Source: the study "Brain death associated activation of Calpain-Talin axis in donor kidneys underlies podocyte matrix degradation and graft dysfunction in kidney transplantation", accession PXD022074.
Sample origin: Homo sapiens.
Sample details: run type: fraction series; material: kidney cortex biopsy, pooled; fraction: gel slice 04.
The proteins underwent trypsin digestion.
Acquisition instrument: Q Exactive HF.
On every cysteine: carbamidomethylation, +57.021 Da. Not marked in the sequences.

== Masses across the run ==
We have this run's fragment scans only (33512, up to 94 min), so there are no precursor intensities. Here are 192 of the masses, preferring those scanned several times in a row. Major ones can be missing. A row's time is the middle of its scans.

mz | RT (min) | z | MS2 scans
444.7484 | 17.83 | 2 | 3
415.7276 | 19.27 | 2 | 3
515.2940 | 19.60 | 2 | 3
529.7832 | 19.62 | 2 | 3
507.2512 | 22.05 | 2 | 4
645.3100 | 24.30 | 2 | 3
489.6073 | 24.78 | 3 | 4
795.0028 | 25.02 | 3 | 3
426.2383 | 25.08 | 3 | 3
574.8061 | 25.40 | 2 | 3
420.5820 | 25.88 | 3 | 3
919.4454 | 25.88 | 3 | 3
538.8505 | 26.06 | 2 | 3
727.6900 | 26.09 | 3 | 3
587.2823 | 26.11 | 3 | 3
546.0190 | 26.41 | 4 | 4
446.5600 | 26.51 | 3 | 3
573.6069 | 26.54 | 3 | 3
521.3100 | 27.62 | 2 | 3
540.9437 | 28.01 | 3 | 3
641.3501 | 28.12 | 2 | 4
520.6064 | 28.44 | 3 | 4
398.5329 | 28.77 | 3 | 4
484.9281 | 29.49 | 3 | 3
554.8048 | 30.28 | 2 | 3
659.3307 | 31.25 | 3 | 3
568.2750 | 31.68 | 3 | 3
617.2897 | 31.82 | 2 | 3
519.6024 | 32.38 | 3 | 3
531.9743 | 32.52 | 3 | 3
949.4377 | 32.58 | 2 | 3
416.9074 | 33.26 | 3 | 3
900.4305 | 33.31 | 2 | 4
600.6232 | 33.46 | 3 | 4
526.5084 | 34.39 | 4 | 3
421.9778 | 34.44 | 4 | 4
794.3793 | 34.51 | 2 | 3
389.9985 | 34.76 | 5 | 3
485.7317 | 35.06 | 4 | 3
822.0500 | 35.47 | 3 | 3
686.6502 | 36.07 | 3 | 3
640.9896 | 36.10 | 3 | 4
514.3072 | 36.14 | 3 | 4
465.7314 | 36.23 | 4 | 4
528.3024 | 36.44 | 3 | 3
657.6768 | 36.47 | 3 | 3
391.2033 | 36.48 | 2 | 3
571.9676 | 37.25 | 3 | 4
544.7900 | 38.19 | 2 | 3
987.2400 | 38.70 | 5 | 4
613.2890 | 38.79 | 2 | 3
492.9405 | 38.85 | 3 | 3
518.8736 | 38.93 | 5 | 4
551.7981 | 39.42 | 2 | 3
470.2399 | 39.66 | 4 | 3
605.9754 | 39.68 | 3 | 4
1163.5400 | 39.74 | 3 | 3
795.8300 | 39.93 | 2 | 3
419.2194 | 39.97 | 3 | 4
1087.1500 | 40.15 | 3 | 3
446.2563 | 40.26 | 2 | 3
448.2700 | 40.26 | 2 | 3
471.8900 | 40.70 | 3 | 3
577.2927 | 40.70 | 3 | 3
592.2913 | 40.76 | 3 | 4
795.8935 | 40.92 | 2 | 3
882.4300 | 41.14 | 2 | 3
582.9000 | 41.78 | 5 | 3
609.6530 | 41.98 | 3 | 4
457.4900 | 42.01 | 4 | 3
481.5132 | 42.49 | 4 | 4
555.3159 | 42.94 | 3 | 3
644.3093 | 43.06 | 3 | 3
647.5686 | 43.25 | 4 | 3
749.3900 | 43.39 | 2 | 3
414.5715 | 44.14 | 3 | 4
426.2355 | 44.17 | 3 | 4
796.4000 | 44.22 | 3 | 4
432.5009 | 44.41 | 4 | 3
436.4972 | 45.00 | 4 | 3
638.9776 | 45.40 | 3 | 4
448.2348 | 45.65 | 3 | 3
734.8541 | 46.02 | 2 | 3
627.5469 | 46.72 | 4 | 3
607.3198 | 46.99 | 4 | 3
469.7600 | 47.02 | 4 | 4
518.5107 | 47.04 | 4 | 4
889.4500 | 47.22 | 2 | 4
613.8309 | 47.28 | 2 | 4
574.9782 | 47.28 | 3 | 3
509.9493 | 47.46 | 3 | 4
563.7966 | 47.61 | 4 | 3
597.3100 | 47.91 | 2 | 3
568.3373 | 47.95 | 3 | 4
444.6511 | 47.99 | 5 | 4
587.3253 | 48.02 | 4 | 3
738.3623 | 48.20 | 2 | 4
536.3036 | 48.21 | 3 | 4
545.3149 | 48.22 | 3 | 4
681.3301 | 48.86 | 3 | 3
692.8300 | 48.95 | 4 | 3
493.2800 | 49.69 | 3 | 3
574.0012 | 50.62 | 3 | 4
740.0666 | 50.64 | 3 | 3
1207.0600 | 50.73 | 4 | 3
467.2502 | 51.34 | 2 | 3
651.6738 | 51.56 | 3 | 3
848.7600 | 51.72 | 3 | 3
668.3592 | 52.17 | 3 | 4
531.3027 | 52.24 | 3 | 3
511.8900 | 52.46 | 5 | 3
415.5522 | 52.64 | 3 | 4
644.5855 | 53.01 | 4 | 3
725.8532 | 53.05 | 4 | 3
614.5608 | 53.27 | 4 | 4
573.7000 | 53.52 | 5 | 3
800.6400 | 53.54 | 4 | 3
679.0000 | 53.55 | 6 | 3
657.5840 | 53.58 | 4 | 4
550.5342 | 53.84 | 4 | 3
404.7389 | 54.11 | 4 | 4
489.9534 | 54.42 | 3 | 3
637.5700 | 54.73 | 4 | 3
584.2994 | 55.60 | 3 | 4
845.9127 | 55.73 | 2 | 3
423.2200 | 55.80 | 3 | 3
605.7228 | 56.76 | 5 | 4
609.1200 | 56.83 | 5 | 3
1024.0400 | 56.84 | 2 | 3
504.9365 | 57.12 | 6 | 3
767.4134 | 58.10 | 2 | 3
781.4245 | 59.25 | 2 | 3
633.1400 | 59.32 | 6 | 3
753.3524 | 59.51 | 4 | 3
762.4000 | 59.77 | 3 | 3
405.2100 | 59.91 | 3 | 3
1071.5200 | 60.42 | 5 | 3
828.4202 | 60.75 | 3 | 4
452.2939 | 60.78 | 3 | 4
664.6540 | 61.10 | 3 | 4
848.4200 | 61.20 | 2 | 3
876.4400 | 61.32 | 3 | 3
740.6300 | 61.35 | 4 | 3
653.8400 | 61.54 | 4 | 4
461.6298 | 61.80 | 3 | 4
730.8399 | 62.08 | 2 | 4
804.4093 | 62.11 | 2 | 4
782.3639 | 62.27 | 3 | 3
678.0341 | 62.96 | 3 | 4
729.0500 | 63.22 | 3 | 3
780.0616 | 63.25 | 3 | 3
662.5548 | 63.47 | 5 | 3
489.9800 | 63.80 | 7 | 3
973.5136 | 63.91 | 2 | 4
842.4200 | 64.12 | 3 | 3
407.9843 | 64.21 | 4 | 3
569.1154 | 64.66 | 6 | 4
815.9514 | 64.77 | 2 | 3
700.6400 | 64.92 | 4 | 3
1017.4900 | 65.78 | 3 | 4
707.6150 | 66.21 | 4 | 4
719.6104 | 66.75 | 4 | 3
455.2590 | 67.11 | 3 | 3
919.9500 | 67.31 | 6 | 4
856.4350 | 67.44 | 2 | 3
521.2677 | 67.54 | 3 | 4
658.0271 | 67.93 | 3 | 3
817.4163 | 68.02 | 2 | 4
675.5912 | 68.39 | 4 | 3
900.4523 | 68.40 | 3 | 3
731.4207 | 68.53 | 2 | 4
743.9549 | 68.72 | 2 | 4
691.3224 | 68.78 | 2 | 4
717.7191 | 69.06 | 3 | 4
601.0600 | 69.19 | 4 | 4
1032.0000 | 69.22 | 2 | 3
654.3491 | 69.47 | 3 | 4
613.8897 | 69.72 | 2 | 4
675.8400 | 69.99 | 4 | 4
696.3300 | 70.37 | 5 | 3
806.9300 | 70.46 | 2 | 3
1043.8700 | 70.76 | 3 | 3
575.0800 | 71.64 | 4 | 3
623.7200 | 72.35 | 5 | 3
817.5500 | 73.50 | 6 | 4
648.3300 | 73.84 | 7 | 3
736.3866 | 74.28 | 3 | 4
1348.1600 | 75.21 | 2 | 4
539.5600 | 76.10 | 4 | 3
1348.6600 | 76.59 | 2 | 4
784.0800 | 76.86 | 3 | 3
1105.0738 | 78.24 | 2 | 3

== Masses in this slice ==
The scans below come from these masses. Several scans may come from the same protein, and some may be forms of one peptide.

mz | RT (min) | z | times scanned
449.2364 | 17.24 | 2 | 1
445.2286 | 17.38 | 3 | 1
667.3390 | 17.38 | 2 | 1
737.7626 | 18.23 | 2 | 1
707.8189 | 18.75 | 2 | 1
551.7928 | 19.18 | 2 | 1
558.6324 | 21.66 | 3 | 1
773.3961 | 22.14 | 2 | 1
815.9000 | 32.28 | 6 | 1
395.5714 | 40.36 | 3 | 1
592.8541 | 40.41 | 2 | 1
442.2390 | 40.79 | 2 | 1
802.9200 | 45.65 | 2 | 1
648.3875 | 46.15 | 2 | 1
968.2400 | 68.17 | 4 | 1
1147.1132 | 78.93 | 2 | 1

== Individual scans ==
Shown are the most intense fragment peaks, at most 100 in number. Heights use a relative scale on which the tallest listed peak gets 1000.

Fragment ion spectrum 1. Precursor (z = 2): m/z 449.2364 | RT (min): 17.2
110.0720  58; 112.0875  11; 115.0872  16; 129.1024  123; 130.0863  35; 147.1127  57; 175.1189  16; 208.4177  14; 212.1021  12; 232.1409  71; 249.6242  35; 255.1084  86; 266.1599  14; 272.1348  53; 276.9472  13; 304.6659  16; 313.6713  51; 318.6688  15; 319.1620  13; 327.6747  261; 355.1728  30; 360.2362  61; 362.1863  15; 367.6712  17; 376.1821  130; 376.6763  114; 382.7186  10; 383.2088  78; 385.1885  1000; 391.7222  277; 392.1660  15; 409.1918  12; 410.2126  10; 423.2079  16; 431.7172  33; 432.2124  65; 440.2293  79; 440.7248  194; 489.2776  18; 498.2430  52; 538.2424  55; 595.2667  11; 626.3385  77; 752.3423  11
Matched peaks: Imm-H = 110.0720 | Imm-R-NH3 = 112.0875 | y1-H2O = 129.1024 | y1-NH3 = 130.0863 | y1 = 147.1127 | b2-NH3 = 255.1084 | b2 = 272.1348 | y5-H2O²⁺ = 304.6659 | y5²⁺ = 313.6713 | y3 = 360.2362 | b6-NH3²⁺ = 367.6712 | b6²⁺ = 376.1821 | y6-H2O²⁺ = 382.7186 | y6-NH3²⁺ = 383.2088 | y6²⁺ = 391.7222 | b3-NH3 = 392.1660 | b3 = 409.1918 | internal RHE = 423.2079 | precursor-H2O²⁺ = 440.2293 | precursor-NH3²⁺ = 440.7248 | y4 = 489.2776 | b4 = 538.2424 | b5 = 595.2667 | y5 = 626.3385
Match: DRHEGRK, 99%
From: Nuclear mitotic apparatus protein 1 (NUMA1, Q14980)

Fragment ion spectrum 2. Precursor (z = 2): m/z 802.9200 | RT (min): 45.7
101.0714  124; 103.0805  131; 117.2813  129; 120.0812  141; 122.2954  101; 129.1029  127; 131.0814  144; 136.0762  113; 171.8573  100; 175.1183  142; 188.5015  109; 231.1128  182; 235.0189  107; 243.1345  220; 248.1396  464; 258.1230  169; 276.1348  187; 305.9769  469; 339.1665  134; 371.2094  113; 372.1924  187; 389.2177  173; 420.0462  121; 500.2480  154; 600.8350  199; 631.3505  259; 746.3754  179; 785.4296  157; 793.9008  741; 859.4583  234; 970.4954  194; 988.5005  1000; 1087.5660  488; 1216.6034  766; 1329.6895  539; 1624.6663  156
Matched peaks: a1 = 101.0714 | Imm-F = 120.0812 | y1-H2O = 129.1029 | internal LE = 243.1345 | a2 = 248.1396 | b2-H2O = 258.1230 | b2 = 276.1348 | b3-H2O = 371.2094 | b3-NH3 = 372.1924 | b3 = 389.2177 | b4-H2O = 500.2480 | y5 = 631.3505 | b6 = 746.3754 | precursor-H2O²⁺ = 793.9008 | b7 = 859.4583 | y8-H2O = 970.4954 | y8 = 988.5005 | y9 = 1087.5660 | y10 = 1216.6034 | b11 = 1329.6895
Match: QFLEVELDQAREK, 99%
From: Nuclear mitotic apparatus protein 1 (NUMA1, Q14980)

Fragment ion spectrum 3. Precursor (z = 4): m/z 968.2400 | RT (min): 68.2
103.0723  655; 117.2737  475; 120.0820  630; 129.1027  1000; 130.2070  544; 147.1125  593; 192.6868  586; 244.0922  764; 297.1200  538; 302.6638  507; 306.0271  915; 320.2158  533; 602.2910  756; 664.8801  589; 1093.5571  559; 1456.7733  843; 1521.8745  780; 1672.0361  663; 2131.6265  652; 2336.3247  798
Matched peaks: no assignments
Match: unknown

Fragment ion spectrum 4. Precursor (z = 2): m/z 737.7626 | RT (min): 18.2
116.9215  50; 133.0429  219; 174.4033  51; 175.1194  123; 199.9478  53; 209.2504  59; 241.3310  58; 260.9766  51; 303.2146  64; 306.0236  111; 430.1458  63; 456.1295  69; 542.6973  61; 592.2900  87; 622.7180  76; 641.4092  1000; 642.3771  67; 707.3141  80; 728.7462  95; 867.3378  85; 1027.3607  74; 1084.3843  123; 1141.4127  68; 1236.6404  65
Matched peaks: Imm-C(cam) = 133.0429 | y1 = 175.1194 | y2 = 303.2146 | b4-H2O = 430.1458 | y8²⁺ = 542.6973 | y4 = 592.2900 | y9²⁺ = 622.7180 | y5 = 707.3141 | precursor-H2O²⁺ = 728.7462 | y6 = 867.3378 | y7 = 1027.3607 | y8 = 1084.3843
Match: ETCGCCDCEKR, 99%
From: Collagen alpha-2(VI) chain (COL6A2, P12110)

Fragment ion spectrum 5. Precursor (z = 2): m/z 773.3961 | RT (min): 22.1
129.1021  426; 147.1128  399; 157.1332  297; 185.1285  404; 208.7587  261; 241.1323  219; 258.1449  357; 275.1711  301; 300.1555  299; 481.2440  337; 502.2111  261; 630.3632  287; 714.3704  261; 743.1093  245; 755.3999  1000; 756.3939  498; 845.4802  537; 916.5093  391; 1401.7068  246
Matched peaks: y1-H2O = 129.1021 | y1 = 147.1128 | a2 = 157.1332 | b2 = 185.1285 | y2-NH3 = 258.1449 | y2 = 275.1711 | b3 = 300.1555 | b5 = 502.2111 | y5 = 630.3632 | y7 = 845.4802 | y8 = 916.5093
Match: LADSDQASKVQQQK, 99%
From: Nuclear mitotic apparatus protein 1 (NUMA1, Q14980)

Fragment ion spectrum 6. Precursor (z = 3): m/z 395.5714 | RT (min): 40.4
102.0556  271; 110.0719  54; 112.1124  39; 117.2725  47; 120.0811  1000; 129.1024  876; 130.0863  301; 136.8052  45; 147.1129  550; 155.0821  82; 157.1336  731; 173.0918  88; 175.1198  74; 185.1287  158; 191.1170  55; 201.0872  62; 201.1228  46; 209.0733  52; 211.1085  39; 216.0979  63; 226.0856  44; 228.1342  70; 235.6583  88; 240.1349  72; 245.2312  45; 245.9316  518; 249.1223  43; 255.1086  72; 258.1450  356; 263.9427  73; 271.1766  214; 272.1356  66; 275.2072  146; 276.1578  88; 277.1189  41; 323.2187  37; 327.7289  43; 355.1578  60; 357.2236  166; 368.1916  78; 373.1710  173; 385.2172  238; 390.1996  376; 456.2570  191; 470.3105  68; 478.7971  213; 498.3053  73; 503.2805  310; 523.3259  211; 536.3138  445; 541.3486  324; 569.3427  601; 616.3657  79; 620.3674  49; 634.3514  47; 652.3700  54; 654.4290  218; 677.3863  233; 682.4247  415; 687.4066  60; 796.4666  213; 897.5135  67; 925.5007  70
Matched peaks: Imm-E = 102.0556 | y1-H2O = 129.1024 | y1-NH3 = 130.0863 | y1 = 147.1129 | a2 = 201.1228 | b2-H2O = 211.1085 | y2-H2O = 258.1450 | y2 = 276.1578 | a3 = 357.2236 | b3-NH3 = 368.1916 | y3-NH3 = 373.1710 | b3 = 385.2172 | y3 = 390.1996 | internal DRLA = 456.2570 | a4 = 470.3105 | y8²⁺ = 478.7971 | b4 = 498.3053 | y4 = 503.2805 | y9²⁺ = 536.3138 | a5 = 541.3486 | b5 = 569.3427 | y5 = 616.3657 | a6 = 654.4290 | b6 = 682.4247 | y6 = 687.4066
Match: IDRLALLNEK, 99%
From: Nuclear mitotic apparatus protein 1 (NUMA1, Q14980)

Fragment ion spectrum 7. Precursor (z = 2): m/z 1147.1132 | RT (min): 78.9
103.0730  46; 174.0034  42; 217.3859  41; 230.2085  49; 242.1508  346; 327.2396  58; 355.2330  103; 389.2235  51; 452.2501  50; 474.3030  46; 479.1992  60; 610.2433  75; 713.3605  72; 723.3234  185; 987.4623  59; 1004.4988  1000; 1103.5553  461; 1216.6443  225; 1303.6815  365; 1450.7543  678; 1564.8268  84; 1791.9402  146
Matched peaks: b3 = 242.1508 | a4 = 327.2396 | b4 = 355.2330 | y4 = 479.1992 | y5 = 610.2433 | b7-NH3 = 713.3605 | y6 = 723.3234 | y9-NH3 = 987.4623 | y9 = 1004.4988 | y10 = 1103.5553 | y11 = 1216.6443 | y12 = 1303.6815 | y13 = 1450.7543 | y16 = 1791.9402
Match: GALLFNNIFSIVPAILMGCSR, 99%
From: Solute carrier family 2, facilitated glucose transporter member 5 (SLC2A5, P22732)

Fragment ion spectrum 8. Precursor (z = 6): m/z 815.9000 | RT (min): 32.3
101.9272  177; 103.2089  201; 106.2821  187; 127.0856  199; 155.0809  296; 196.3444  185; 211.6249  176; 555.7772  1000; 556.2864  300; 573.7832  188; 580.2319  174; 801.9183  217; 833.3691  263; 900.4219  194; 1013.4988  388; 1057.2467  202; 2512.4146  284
Matched peaks: no assignments
Match: unknown

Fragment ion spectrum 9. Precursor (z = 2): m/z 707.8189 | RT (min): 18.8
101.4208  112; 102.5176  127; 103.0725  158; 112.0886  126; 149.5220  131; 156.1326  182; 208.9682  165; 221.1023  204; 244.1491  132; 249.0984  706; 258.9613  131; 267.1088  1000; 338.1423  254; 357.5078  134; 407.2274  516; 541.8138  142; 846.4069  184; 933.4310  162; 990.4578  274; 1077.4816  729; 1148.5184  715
Matched peaks: b2-H2O = 249.0984 | b2 = 267.1088 | b3 = 338.1423 | y9 = 846.4069 | y10 = 933.4310 | y11 = 990.4578 | y12 = 1077.4816 | y13 = 1148.5184
Match: EHASGSGAQSEAAGR, 90%
From: Nuclear mitotic apparatus protein 1 (NUMA1, Q14980)

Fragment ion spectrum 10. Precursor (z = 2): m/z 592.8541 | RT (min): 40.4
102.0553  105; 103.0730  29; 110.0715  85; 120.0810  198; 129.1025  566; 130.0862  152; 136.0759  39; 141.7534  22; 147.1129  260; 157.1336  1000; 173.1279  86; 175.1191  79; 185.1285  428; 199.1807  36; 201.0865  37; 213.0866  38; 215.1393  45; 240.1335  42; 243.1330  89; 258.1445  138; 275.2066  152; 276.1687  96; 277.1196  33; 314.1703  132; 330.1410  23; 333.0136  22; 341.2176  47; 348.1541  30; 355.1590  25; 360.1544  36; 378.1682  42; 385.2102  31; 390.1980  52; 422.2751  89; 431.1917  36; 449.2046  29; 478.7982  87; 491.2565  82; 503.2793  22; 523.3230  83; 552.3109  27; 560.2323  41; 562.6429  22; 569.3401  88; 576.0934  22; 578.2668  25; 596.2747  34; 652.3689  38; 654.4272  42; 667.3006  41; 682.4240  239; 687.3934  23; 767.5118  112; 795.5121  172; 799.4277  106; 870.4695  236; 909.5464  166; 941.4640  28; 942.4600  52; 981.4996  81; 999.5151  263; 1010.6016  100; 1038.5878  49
The same neutral mass as scan 6, in a different charge state and at about the same time. Recurring here: that scan's b5, b6, y1, y3, y4, y6 and y8²⁺.
Matched peaks: Imm-E = 102.0553 | y1-H2O = 129.1025 | y1-NH3 = 130.0862 | y1 = 147.1129 | y2-H2O = 258.1445 | b5-H2O²⁺ = 276.1687 | internal LLN = 341.2176 | y3 = 390.1980 | y8²⁺ = 478.7982 | y4 = 503.2793 | b5-NH3 = 552.3109 | b5 = 569.3401 | a6 = 654.4272 | b6 = 682.4240 | y6 = 687.3934 | a7 = 767.5118 | b7 = 795.5121 | b8 = 909.5464 | a9 = 1010.6016 | b9 = 1038.5878
Match: IDRLALLNEK, 99%
From: Nuclear mitotic apparatus protein 1 (NUMA1, Q14980)

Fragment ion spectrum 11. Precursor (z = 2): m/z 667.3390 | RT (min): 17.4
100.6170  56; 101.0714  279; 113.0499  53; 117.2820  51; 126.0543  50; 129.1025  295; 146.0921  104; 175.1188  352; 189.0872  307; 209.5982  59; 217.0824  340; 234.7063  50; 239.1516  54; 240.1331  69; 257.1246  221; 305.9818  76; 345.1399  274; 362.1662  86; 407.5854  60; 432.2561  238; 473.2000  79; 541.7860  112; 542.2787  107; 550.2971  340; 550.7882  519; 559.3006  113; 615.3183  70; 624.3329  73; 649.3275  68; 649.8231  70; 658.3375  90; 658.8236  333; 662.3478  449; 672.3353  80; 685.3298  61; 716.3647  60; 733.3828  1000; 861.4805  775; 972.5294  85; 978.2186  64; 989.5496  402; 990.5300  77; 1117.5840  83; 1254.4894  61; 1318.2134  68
Matched peaks: Imm-Q = 101.0714 | y1 = 175.1188 | a2 = 189.0872 | b2 = 217.0824 | internal QQ = 257.1246 | b3 = 345.1399 | y3 = 432.2561 | b4 = 473.2000 | y9-H2O²⁺ = 550.2971 | y9-NH3²⁺ = 550.7882 | y9²⁺ = 559.3006 | y10-NH3²⁺ = 615.3183 | precursor-H2O²⁺ = 658.3375 | precursor-NH3²⁺ = 658.8236 | y5 = 662.3478 | b6 = 672.3353 | y6-NH3 = 716.3647 | y6 = 733.3828 | y7 = 861.4805 | y8 = 989.5496 | y9 = 1117.5840
Match: SEQQKATEKER, 99%
From: Nuclear mitotic apparatus protein 1 (NUMA1, Q14980)

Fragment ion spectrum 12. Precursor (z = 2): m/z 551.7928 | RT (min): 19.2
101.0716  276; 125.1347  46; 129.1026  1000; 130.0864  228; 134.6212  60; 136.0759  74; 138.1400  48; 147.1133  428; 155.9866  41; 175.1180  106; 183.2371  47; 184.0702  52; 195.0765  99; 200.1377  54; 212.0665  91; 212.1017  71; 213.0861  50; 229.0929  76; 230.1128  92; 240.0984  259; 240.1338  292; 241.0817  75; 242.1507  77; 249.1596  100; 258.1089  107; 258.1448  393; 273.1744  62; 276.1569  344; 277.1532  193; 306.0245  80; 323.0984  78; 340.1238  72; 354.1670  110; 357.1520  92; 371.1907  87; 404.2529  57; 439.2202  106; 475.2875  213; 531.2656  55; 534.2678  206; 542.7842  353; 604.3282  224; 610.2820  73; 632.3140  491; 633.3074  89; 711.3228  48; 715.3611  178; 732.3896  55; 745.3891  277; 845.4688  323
Matched peaks: a1 = 101.0716 | y1-H2O = 129.1026 | y1-NH3 = 130.0864 | y1 = 147.1133 | internal AK = 200.1377 | a2 = 230.1128 | b2-H2O = 240.0984 | b2-NH3 = 241.0817 | internal LQ = 242.1507 | b2 = 258.1089 | y2-H2O = 258.1448 | y2 = 276.1569 | b3-NH3 = 354.1670 | b3 = 371.1907 | y3 = 404.2529 | y4 = 475.2875 | precursor-H2O²⁺ = 542.7842 | y5 = 604.3282 | b5-H2O = 610.2820 | y6-NH3 = 715.3611 | y6 = 732.3896 | y7 = 845.4688
Match: QELQEAKEK, 99%
From: Nuclear mitotic apparatus protein 1 (NUMA1, Q14980)

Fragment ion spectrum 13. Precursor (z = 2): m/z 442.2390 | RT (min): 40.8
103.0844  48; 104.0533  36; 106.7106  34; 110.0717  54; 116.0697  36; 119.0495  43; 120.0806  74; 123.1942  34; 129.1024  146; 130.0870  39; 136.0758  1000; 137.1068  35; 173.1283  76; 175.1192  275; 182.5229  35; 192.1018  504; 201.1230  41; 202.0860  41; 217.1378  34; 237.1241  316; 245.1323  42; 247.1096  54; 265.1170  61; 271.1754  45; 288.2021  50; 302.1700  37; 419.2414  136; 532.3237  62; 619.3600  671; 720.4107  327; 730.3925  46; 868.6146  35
Matched peaks: Imm-M = 104.0533 | Imm-Y = 136.0758 | internal SL-CO = 173.1283 | y1 = 175.1192 | internal SL = 201.1230 | internal LM-CO = 217.1378 | a2 = 237.1241 | internal LM = 245.1323 | b2-H2O = 247.1096 | b2 = 265.1170 | y2-NH3 = 271.1754 | y2 = 288.2021 | internal TSL = 302.1700 | y3 = 419.2414 | y4 = 532.3237 | y5 = 619.3600 | y6 = 720.4107
Match: YTSLMLR, 99%
From: WD repeat-containing protein 1 (WDR1, O75083)

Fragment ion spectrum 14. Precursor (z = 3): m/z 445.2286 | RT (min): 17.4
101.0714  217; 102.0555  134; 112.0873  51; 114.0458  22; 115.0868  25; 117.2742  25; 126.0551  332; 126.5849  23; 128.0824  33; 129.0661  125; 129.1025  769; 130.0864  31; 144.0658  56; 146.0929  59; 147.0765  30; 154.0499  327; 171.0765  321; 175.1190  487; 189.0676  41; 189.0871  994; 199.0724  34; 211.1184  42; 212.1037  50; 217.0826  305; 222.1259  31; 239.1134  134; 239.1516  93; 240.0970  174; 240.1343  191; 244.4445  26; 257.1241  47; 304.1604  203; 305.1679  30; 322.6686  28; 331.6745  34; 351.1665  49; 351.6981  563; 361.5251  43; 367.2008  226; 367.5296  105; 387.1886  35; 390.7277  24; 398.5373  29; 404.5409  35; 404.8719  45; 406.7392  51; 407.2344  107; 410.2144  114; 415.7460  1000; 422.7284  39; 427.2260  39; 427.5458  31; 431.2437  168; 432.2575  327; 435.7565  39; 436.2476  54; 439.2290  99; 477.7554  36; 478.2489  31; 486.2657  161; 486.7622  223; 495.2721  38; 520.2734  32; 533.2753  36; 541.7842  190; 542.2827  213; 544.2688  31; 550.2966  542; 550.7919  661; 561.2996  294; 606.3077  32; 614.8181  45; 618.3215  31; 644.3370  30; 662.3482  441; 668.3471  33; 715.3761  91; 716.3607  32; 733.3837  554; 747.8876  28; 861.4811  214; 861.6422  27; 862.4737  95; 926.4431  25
The same neutral mass as scan 11, in a different charge state and at about the same time. Recurring here: that scan's b2, y1, y3, y5, y6 and y7.
Matched peaks: Imm-Q = 101.0714 | Imm-E = 102.0555 | Imm-R-NH3 = 112.0873 | y1 = 175.1190 | a2 = 189.0871 | b2-H2O = 199.0724 | b2 = 217.0826 | internal QQ = 257.1241 | y2 = 304.1604 | y5-H2O²⁺ = 322.6686 | y5²⁺ = 331.6745 | b7²⁺ = 387.1886 | y7-NH3²⁺ = 422.7284 | y7²⁺ = 431.2437 | y3 = 432.2575 | precursor-H2O³⁺ = 439.2290 | y8-H2O²⁺ = 486.2657 | y8-NH3²⁺ = 486.7622 | y8²⁺ = 495.2721 | y4-NH3 = 544.2688 | y9-H2O²⁺ = 550.2966 | y9-NH3²⁺ = 550.7919 | y4 = 561.2996 | y10-H2O²⁺ = 614.8181 | y5-H2O = 644.3370 | y5 = 662.3482 | y6-H2O = 715.3761 | y6-NH3 = 716.3607 | y6 = 733.3837 | y7 = 861.4811
Match: SEQQKATEKER, 99%
From: Nuclear mitotic apparatus protein 1 (NUMA1, Q14980)

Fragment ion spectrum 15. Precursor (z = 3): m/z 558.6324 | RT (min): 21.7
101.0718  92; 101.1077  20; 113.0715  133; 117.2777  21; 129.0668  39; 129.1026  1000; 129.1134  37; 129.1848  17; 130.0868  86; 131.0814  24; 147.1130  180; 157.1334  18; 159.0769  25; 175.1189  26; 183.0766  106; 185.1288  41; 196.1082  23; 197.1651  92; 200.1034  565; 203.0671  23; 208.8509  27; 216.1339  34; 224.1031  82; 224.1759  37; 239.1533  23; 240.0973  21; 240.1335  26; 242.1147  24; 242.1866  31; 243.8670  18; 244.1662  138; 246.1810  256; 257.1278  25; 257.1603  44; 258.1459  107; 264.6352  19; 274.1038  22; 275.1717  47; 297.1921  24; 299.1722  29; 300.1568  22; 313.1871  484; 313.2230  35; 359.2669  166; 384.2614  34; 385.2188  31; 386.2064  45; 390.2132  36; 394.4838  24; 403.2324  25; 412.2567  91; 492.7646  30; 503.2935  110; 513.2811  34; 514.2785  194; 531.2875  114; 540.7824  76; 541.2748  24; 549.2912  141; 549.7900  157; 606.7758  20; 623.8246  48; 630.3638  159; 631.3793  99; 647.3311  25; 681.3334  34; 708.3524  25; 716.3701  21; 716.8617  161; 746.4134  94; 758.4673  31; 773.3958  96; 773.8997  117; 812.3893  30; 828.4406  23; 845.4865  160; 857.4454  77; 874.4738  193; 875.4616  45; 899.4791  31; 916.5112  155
Compared with scan 5, the neutral mass is about 128.10 Da heavier. Recurring here: that scan's y1, y2, y5, y7 and y8. Shifted by that mass: that scan's b2 to 313.2230 (b3 here).
Matched peaks: Imm-Q = 101.0718 | a1 = 101.1077 | y1-H2O = 129.1026 | y1-NH3 = 130.0868 | y1 = 147.1130 | b2-H2O = 224.1759 | b2 = 242.1866 | y2-H2O = 257.1603 | b5²⁺ = 258.1459 | internal ADS = 274.1038 | y2 = 275.1717 | internal LAD = 300.1568 | b3 = 313.2230 | y3-H2O = 385.2188 | y3-NH3 = 386.2064 | y3 = 403.2324 | y4-H2O = 513.2811 | y9-NH3²⁺ = 514.2785 | y4 = 531.2875 | y11²⁺ = 623.8246 | y5 = 630.3638 | y12²⁺ = 681.3334 | y13-NH3²⁺ = 708.3524 | y13²⁺ = 716.8617 | y14²⁺ = 773.3958 | y14²⁺ M+1 = 773.8997 | b8-NH3 = 812.3893 | y7 = 845.4865 | y8-NH3 = 899.4791 | y8 = 916.5112
Match: KLADSDQASKVQQQK, 99%
From: Nuclear mitotic apparatus protein 1 (NUMA1, Q14980)

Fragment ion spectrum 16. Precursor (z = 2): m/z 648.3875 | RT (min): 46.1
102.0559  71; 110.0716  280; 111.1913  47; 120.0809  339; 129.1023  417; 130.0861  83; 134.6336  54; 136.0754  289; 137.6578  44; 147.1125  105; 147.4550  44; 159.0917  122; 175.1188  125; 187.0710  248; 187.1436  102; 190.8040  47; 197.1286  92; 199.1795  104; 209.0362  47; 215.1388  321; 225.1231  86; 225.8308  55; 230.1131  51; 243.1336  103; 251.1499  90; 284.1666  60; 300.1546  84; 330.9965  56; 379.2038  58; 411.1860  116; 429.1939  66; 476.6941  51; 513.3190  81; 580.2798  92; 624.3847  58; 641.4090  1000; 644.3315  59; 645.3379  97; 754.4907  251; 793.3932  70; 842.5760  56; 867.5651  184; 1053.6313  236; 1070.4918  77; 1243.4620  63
Matched peaks: a1 = 102.0559 | y1-H2O = 129.1023 | y1-NH3 = 130.0861 | y1 = 147.1125 | internal GE = 187.0710 | a2 = 215.1388 | b2-H2O = 225.1231 | b2 = 243.1336 | b3 = 300.1546 | b4-H2O = 411.1860 | b4 = 429.1939 | y5-NH3 = 624.3847 | y5 = 641.4090 | y6 = 754.4907 | y7 = 867.5651 | y9 = 1053.6313
Match: ELGELIPLRQK, 99%
From: Nuclear mitotic apparatus protein 1 (NUMA1, Q14980)

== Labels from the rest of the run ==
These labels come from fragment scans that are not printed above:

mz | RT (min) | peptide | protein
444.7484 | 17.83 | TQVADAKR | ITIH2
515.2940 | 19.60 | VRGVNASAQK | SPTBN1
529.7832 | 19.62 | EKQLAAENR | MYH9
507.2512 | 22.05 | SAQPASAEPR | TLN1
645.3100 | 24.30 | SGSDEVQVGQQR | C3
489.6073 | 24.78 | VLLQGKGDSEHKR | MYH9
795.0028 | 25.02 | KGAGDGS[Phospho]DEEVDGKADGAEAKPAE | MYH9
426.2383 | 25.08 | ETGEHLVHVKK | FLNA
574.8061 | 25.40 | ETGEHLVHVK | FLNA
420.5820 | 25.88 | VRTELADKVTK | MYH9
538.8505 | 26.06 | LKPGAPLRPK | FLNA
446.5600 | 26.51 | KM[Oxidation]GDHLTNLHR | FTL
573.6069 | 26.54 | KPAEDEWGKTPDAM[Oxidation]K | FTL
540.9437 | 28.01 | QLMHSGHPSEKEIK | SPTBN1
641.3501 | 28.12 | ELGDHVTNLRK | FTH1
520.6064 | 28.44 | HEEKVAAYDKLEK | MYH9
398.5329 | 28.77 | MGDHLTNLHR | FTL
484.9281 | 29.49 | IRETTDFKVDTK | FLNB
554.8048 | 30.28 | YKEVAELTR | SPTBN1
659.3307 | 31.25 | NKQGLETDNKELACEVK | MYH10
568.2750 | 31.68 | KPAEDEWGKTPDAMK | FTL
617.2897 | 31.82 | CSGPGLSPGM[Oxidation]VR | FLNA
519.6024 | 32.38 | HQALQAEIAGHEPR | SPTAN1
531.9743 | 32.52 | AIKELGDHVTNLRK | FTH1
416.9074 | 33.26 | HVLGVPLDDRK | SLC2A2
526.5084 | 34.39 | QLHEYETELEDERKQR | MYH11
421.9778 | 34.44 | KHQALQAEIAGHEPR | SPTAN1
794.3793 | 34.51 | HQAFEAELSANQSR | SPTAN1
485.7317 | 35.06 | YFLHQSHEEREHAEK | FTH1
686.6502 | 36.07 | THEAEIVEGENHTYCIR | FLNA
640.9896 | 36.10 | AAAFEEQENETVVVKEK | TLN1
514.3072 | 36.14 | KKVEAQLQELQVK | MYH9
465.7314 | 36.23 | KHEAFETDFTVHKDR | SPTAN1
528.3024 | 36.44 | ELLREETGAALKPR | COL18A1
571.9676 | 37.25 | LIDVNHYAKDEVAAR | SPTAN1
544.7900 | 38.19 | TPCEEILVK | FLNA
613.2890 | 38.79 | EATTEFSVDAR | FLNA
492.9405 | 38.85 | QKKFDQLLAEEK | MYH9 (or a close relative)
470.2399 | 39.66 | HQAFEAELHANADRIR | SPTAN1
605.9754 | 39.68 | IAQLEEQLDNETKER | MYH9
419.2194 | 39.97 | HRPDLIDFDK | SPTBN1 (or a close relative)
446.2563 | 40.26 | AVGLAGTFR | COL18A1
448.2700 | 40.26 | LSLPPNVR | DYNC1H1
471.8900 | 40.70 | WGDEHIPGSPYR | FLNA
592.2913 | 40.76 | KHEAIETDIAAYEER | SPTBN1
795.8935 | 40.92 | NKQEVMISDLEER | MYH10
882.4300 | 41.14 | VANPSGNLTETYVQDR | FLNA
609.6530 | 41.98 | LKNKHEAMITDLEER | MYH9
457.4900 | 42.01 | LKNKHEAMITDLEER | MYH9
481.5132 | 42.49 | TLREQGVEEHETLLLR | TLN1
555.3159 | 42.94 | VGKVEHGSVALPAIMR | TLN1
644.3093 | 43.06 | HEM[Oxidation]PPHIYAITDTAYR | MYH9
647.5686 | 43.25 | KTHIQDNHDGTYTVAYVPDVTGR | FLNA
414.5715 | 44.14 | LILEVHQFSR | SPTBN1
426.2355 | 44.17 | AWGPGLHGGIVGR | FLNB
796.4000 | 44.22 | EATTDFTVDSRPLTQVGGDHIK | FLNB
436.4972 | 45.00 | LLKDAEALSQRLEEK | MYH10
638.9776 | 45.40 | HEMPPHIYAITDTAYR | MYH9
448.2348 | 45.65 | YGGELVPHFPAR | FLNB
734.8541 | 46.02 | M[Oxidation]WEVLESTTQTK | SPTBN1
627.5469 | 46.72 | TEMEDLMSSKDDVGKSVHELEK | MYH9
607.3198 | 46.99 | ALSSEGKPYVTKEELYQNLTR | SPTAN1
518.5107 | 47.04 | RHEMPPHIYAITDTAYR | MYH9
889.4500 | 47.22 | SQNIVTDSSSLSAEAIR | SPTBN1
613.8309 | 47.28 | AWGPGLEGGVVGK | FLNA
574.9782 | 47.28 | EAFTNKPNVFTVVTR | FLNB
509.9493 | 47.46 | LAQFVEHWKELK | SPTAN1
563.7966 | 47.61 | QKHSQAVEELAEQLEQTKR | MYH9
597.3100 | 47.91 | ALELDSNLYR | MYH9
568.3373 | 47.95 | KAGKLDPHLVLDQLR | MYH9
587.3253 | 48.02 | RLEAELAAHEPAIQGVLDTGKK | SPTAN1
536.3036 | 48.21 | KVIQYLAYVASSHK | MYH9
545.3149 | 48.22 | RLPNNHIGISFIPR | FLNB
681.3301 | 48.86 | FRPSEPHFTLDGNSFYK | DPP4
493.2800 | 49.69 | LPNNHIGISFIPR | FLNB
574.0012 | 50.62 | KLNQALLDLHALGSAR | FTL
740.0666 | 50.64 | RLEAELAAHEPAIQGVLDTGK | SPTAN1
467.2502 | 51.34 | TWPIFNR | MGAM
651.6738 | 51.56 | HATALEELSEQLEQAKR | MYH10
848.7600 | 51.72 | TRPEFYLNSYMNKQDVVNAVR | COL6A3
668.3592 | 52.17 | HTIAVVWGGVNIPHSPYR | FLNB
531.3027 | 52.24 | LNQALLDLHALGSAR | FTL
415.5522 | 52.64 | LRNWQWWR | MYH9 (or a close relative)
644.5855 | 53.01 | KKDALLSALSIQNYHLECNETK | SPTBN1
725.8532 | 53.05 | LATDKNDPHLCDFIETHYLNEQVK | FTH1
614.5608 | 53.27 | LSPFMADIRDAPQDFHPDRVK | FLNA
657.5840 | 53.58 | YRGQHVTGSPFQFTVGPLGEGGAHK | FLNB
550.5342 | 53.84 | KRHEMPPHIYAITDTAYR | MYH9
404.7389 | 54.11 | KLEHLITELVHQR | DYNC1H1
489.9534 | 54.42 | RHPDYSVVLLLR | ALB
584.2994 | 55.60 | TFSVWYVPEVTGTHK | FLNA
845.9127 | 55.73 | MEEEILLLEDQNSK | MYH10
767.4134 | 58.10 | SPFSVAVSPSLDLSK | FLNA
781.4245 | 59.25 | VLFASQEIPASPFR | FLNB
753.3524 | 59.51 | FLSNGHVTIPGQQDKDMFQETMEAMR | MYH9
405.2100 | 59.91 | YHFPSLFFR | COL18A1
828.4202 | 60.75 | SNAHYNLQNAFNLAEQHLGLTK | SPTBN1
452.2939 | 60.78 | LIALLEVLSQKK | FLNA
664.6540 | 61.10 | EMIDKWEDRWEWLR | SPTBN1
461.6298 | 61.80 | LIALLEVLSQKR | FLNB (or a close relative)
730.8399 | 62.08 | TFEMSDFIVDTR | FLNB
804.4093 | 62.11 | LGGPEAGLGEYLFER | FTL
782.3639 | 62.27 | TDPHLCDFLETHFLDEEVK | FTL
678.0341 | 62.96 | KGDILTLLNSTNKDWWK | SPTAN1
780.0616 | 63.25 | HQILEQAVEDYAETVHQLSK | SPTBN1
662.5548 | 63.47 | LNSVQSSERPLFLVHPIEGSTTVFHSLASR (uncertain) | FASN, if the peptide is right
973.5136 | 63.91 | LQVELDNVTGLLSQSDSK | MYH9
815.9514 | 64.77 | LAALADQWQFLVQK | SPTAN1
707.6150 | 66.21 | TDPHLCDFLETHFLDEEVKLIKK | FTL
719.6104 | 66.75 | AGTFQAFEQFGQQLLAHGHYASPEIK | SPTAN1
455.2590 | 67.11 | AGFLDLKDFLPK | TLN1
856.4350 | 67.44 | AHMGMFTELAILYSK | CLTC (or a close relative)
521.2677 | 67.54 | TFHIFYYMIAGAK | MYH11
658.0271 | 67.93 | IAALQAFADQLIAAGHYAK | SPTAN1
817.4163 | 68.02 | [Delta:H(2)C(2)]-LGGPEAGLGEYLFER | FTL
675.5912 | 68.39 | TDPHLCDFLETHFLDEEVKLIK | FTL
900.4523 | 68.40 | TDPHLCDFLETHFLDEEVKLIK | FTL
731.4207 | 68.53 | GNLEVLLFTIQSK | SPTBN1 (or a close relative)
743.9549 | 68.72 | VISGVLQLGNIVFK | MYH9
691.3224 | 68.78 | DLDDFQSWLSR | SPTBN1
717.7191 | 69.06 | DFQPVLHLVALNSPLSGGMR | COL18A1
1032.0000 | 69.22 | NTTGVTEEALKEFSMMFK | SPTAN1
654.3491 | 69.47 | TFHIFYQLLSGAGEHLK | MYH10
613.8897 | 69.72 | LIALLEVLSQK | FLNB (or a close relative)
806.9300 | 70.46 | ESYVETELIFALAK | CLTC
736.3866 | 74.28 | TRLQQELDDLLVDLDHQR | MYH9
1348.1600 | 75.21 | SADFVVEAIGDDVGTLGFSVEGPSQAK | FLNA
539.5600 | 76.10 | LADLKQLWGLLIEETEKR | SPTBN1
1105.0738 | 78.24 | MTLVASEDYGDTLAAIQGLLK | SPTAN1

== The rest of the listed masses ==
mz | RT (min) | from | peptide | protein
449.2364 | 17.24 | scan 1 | DRHEGRK | NUMA1
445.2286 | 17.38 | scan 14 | SEQQKATEKER | NUMA1
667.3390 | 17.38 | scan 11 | SEQQKATEKER | NUMA1
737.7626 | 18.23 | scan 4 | ETCGCCDCEKR | COL6A2
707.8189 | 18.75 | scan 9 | EHASGSGAQSEAAGR | NUMA1
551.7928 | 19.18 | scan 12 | QELQEAKEK | NUMA1
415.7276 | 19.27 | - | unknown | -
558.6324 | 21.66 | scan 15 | KLADSDQASKVQQQK | NUMA1
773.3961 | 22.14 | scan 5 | LADSDQASKVQQQK | NUMA1
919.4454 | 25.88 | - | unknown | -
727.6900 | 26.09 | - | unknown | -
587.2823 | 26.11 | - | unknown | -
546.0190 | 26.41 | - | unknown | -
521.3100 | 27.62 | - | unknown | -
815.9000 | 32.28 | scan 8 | unknown | -
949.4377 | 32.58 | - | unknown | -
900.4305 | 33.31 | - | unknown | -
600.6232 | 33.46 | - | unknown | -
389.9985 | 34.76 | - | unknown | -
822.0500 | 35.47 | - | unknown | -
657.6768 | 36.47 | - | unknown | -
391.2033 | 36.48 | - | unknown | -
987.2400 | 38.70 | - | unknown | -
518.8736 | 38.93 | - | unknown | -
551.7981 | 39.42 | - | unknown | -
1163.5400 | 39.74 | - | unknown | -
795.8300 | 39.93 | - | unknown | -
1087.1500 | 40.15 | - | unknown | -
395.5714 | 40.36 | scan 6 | IDRLALLNEK | NUMA1
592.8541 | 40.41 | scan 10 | IDRLALLNEK | NUMA1
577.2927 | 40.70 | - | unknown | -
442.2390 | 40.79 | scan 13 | YTSLMLR | WDR1
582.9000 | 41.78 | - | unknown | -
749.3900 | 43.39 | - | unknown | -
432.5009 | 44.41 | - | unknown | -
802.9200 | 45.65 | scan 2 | QFLEVELDQAREK | NUMA1
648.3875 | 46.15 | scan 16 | ELGELIPLRQK | NUMA1
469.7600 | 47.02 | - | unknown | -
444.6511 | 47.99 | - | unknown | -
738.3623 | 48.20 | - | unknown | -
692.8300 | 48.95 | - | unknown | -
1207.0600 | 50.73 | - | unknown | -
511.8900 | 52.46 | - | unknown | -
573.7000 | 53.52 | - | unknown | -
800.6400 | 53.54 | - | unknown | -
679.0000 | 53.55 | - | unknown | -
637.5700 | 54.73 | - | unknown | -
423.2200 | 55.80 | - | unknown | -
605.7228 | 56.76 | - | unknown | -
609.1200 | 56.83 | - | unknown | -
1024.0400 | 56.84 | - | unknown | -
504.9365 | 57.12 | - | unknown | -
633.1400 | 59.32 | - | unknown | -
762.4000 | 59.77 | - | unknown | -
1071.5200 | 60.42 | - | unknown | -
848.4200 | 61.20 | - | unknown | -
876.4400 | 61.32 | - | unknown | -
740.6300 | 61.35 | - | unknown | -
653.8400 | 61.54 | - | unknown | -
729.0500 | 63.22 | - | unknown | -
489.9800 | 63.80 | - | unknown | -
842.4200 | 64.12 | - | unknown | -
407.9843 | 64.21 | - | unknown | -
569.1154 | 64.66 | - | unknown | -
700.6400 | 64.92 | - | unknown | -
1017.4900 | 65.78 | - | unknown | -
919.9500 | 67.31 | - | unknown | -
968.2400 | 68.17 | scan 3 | unknown | -
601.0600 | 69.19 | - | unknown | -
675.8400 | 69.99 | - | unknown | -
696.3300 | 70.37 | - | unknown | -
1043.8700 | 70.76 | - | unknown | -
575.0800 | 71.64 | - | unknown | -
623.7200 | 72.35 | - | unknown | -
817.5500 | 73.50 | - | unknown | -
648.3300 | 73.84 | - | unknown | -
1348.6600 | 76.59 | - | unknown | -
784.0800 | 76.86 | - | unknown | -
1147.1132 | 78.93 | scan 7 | GALLFNNIFSIVPAILMGCSR | SLC2A5

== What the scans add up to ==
- Scans 1, 2, 5, 6, 9, 10, 11, 12, 14, 15 and 16: 9 peptides of Nuclear mitotic apparatus protein 1 (NUMA1, Q14980). These scans cover residues 258-267, 682-692, 847-855, 1100-1114, 1405-1415, 1463-1475, 1557-1571 and 2018-2024 of its 2115 residues.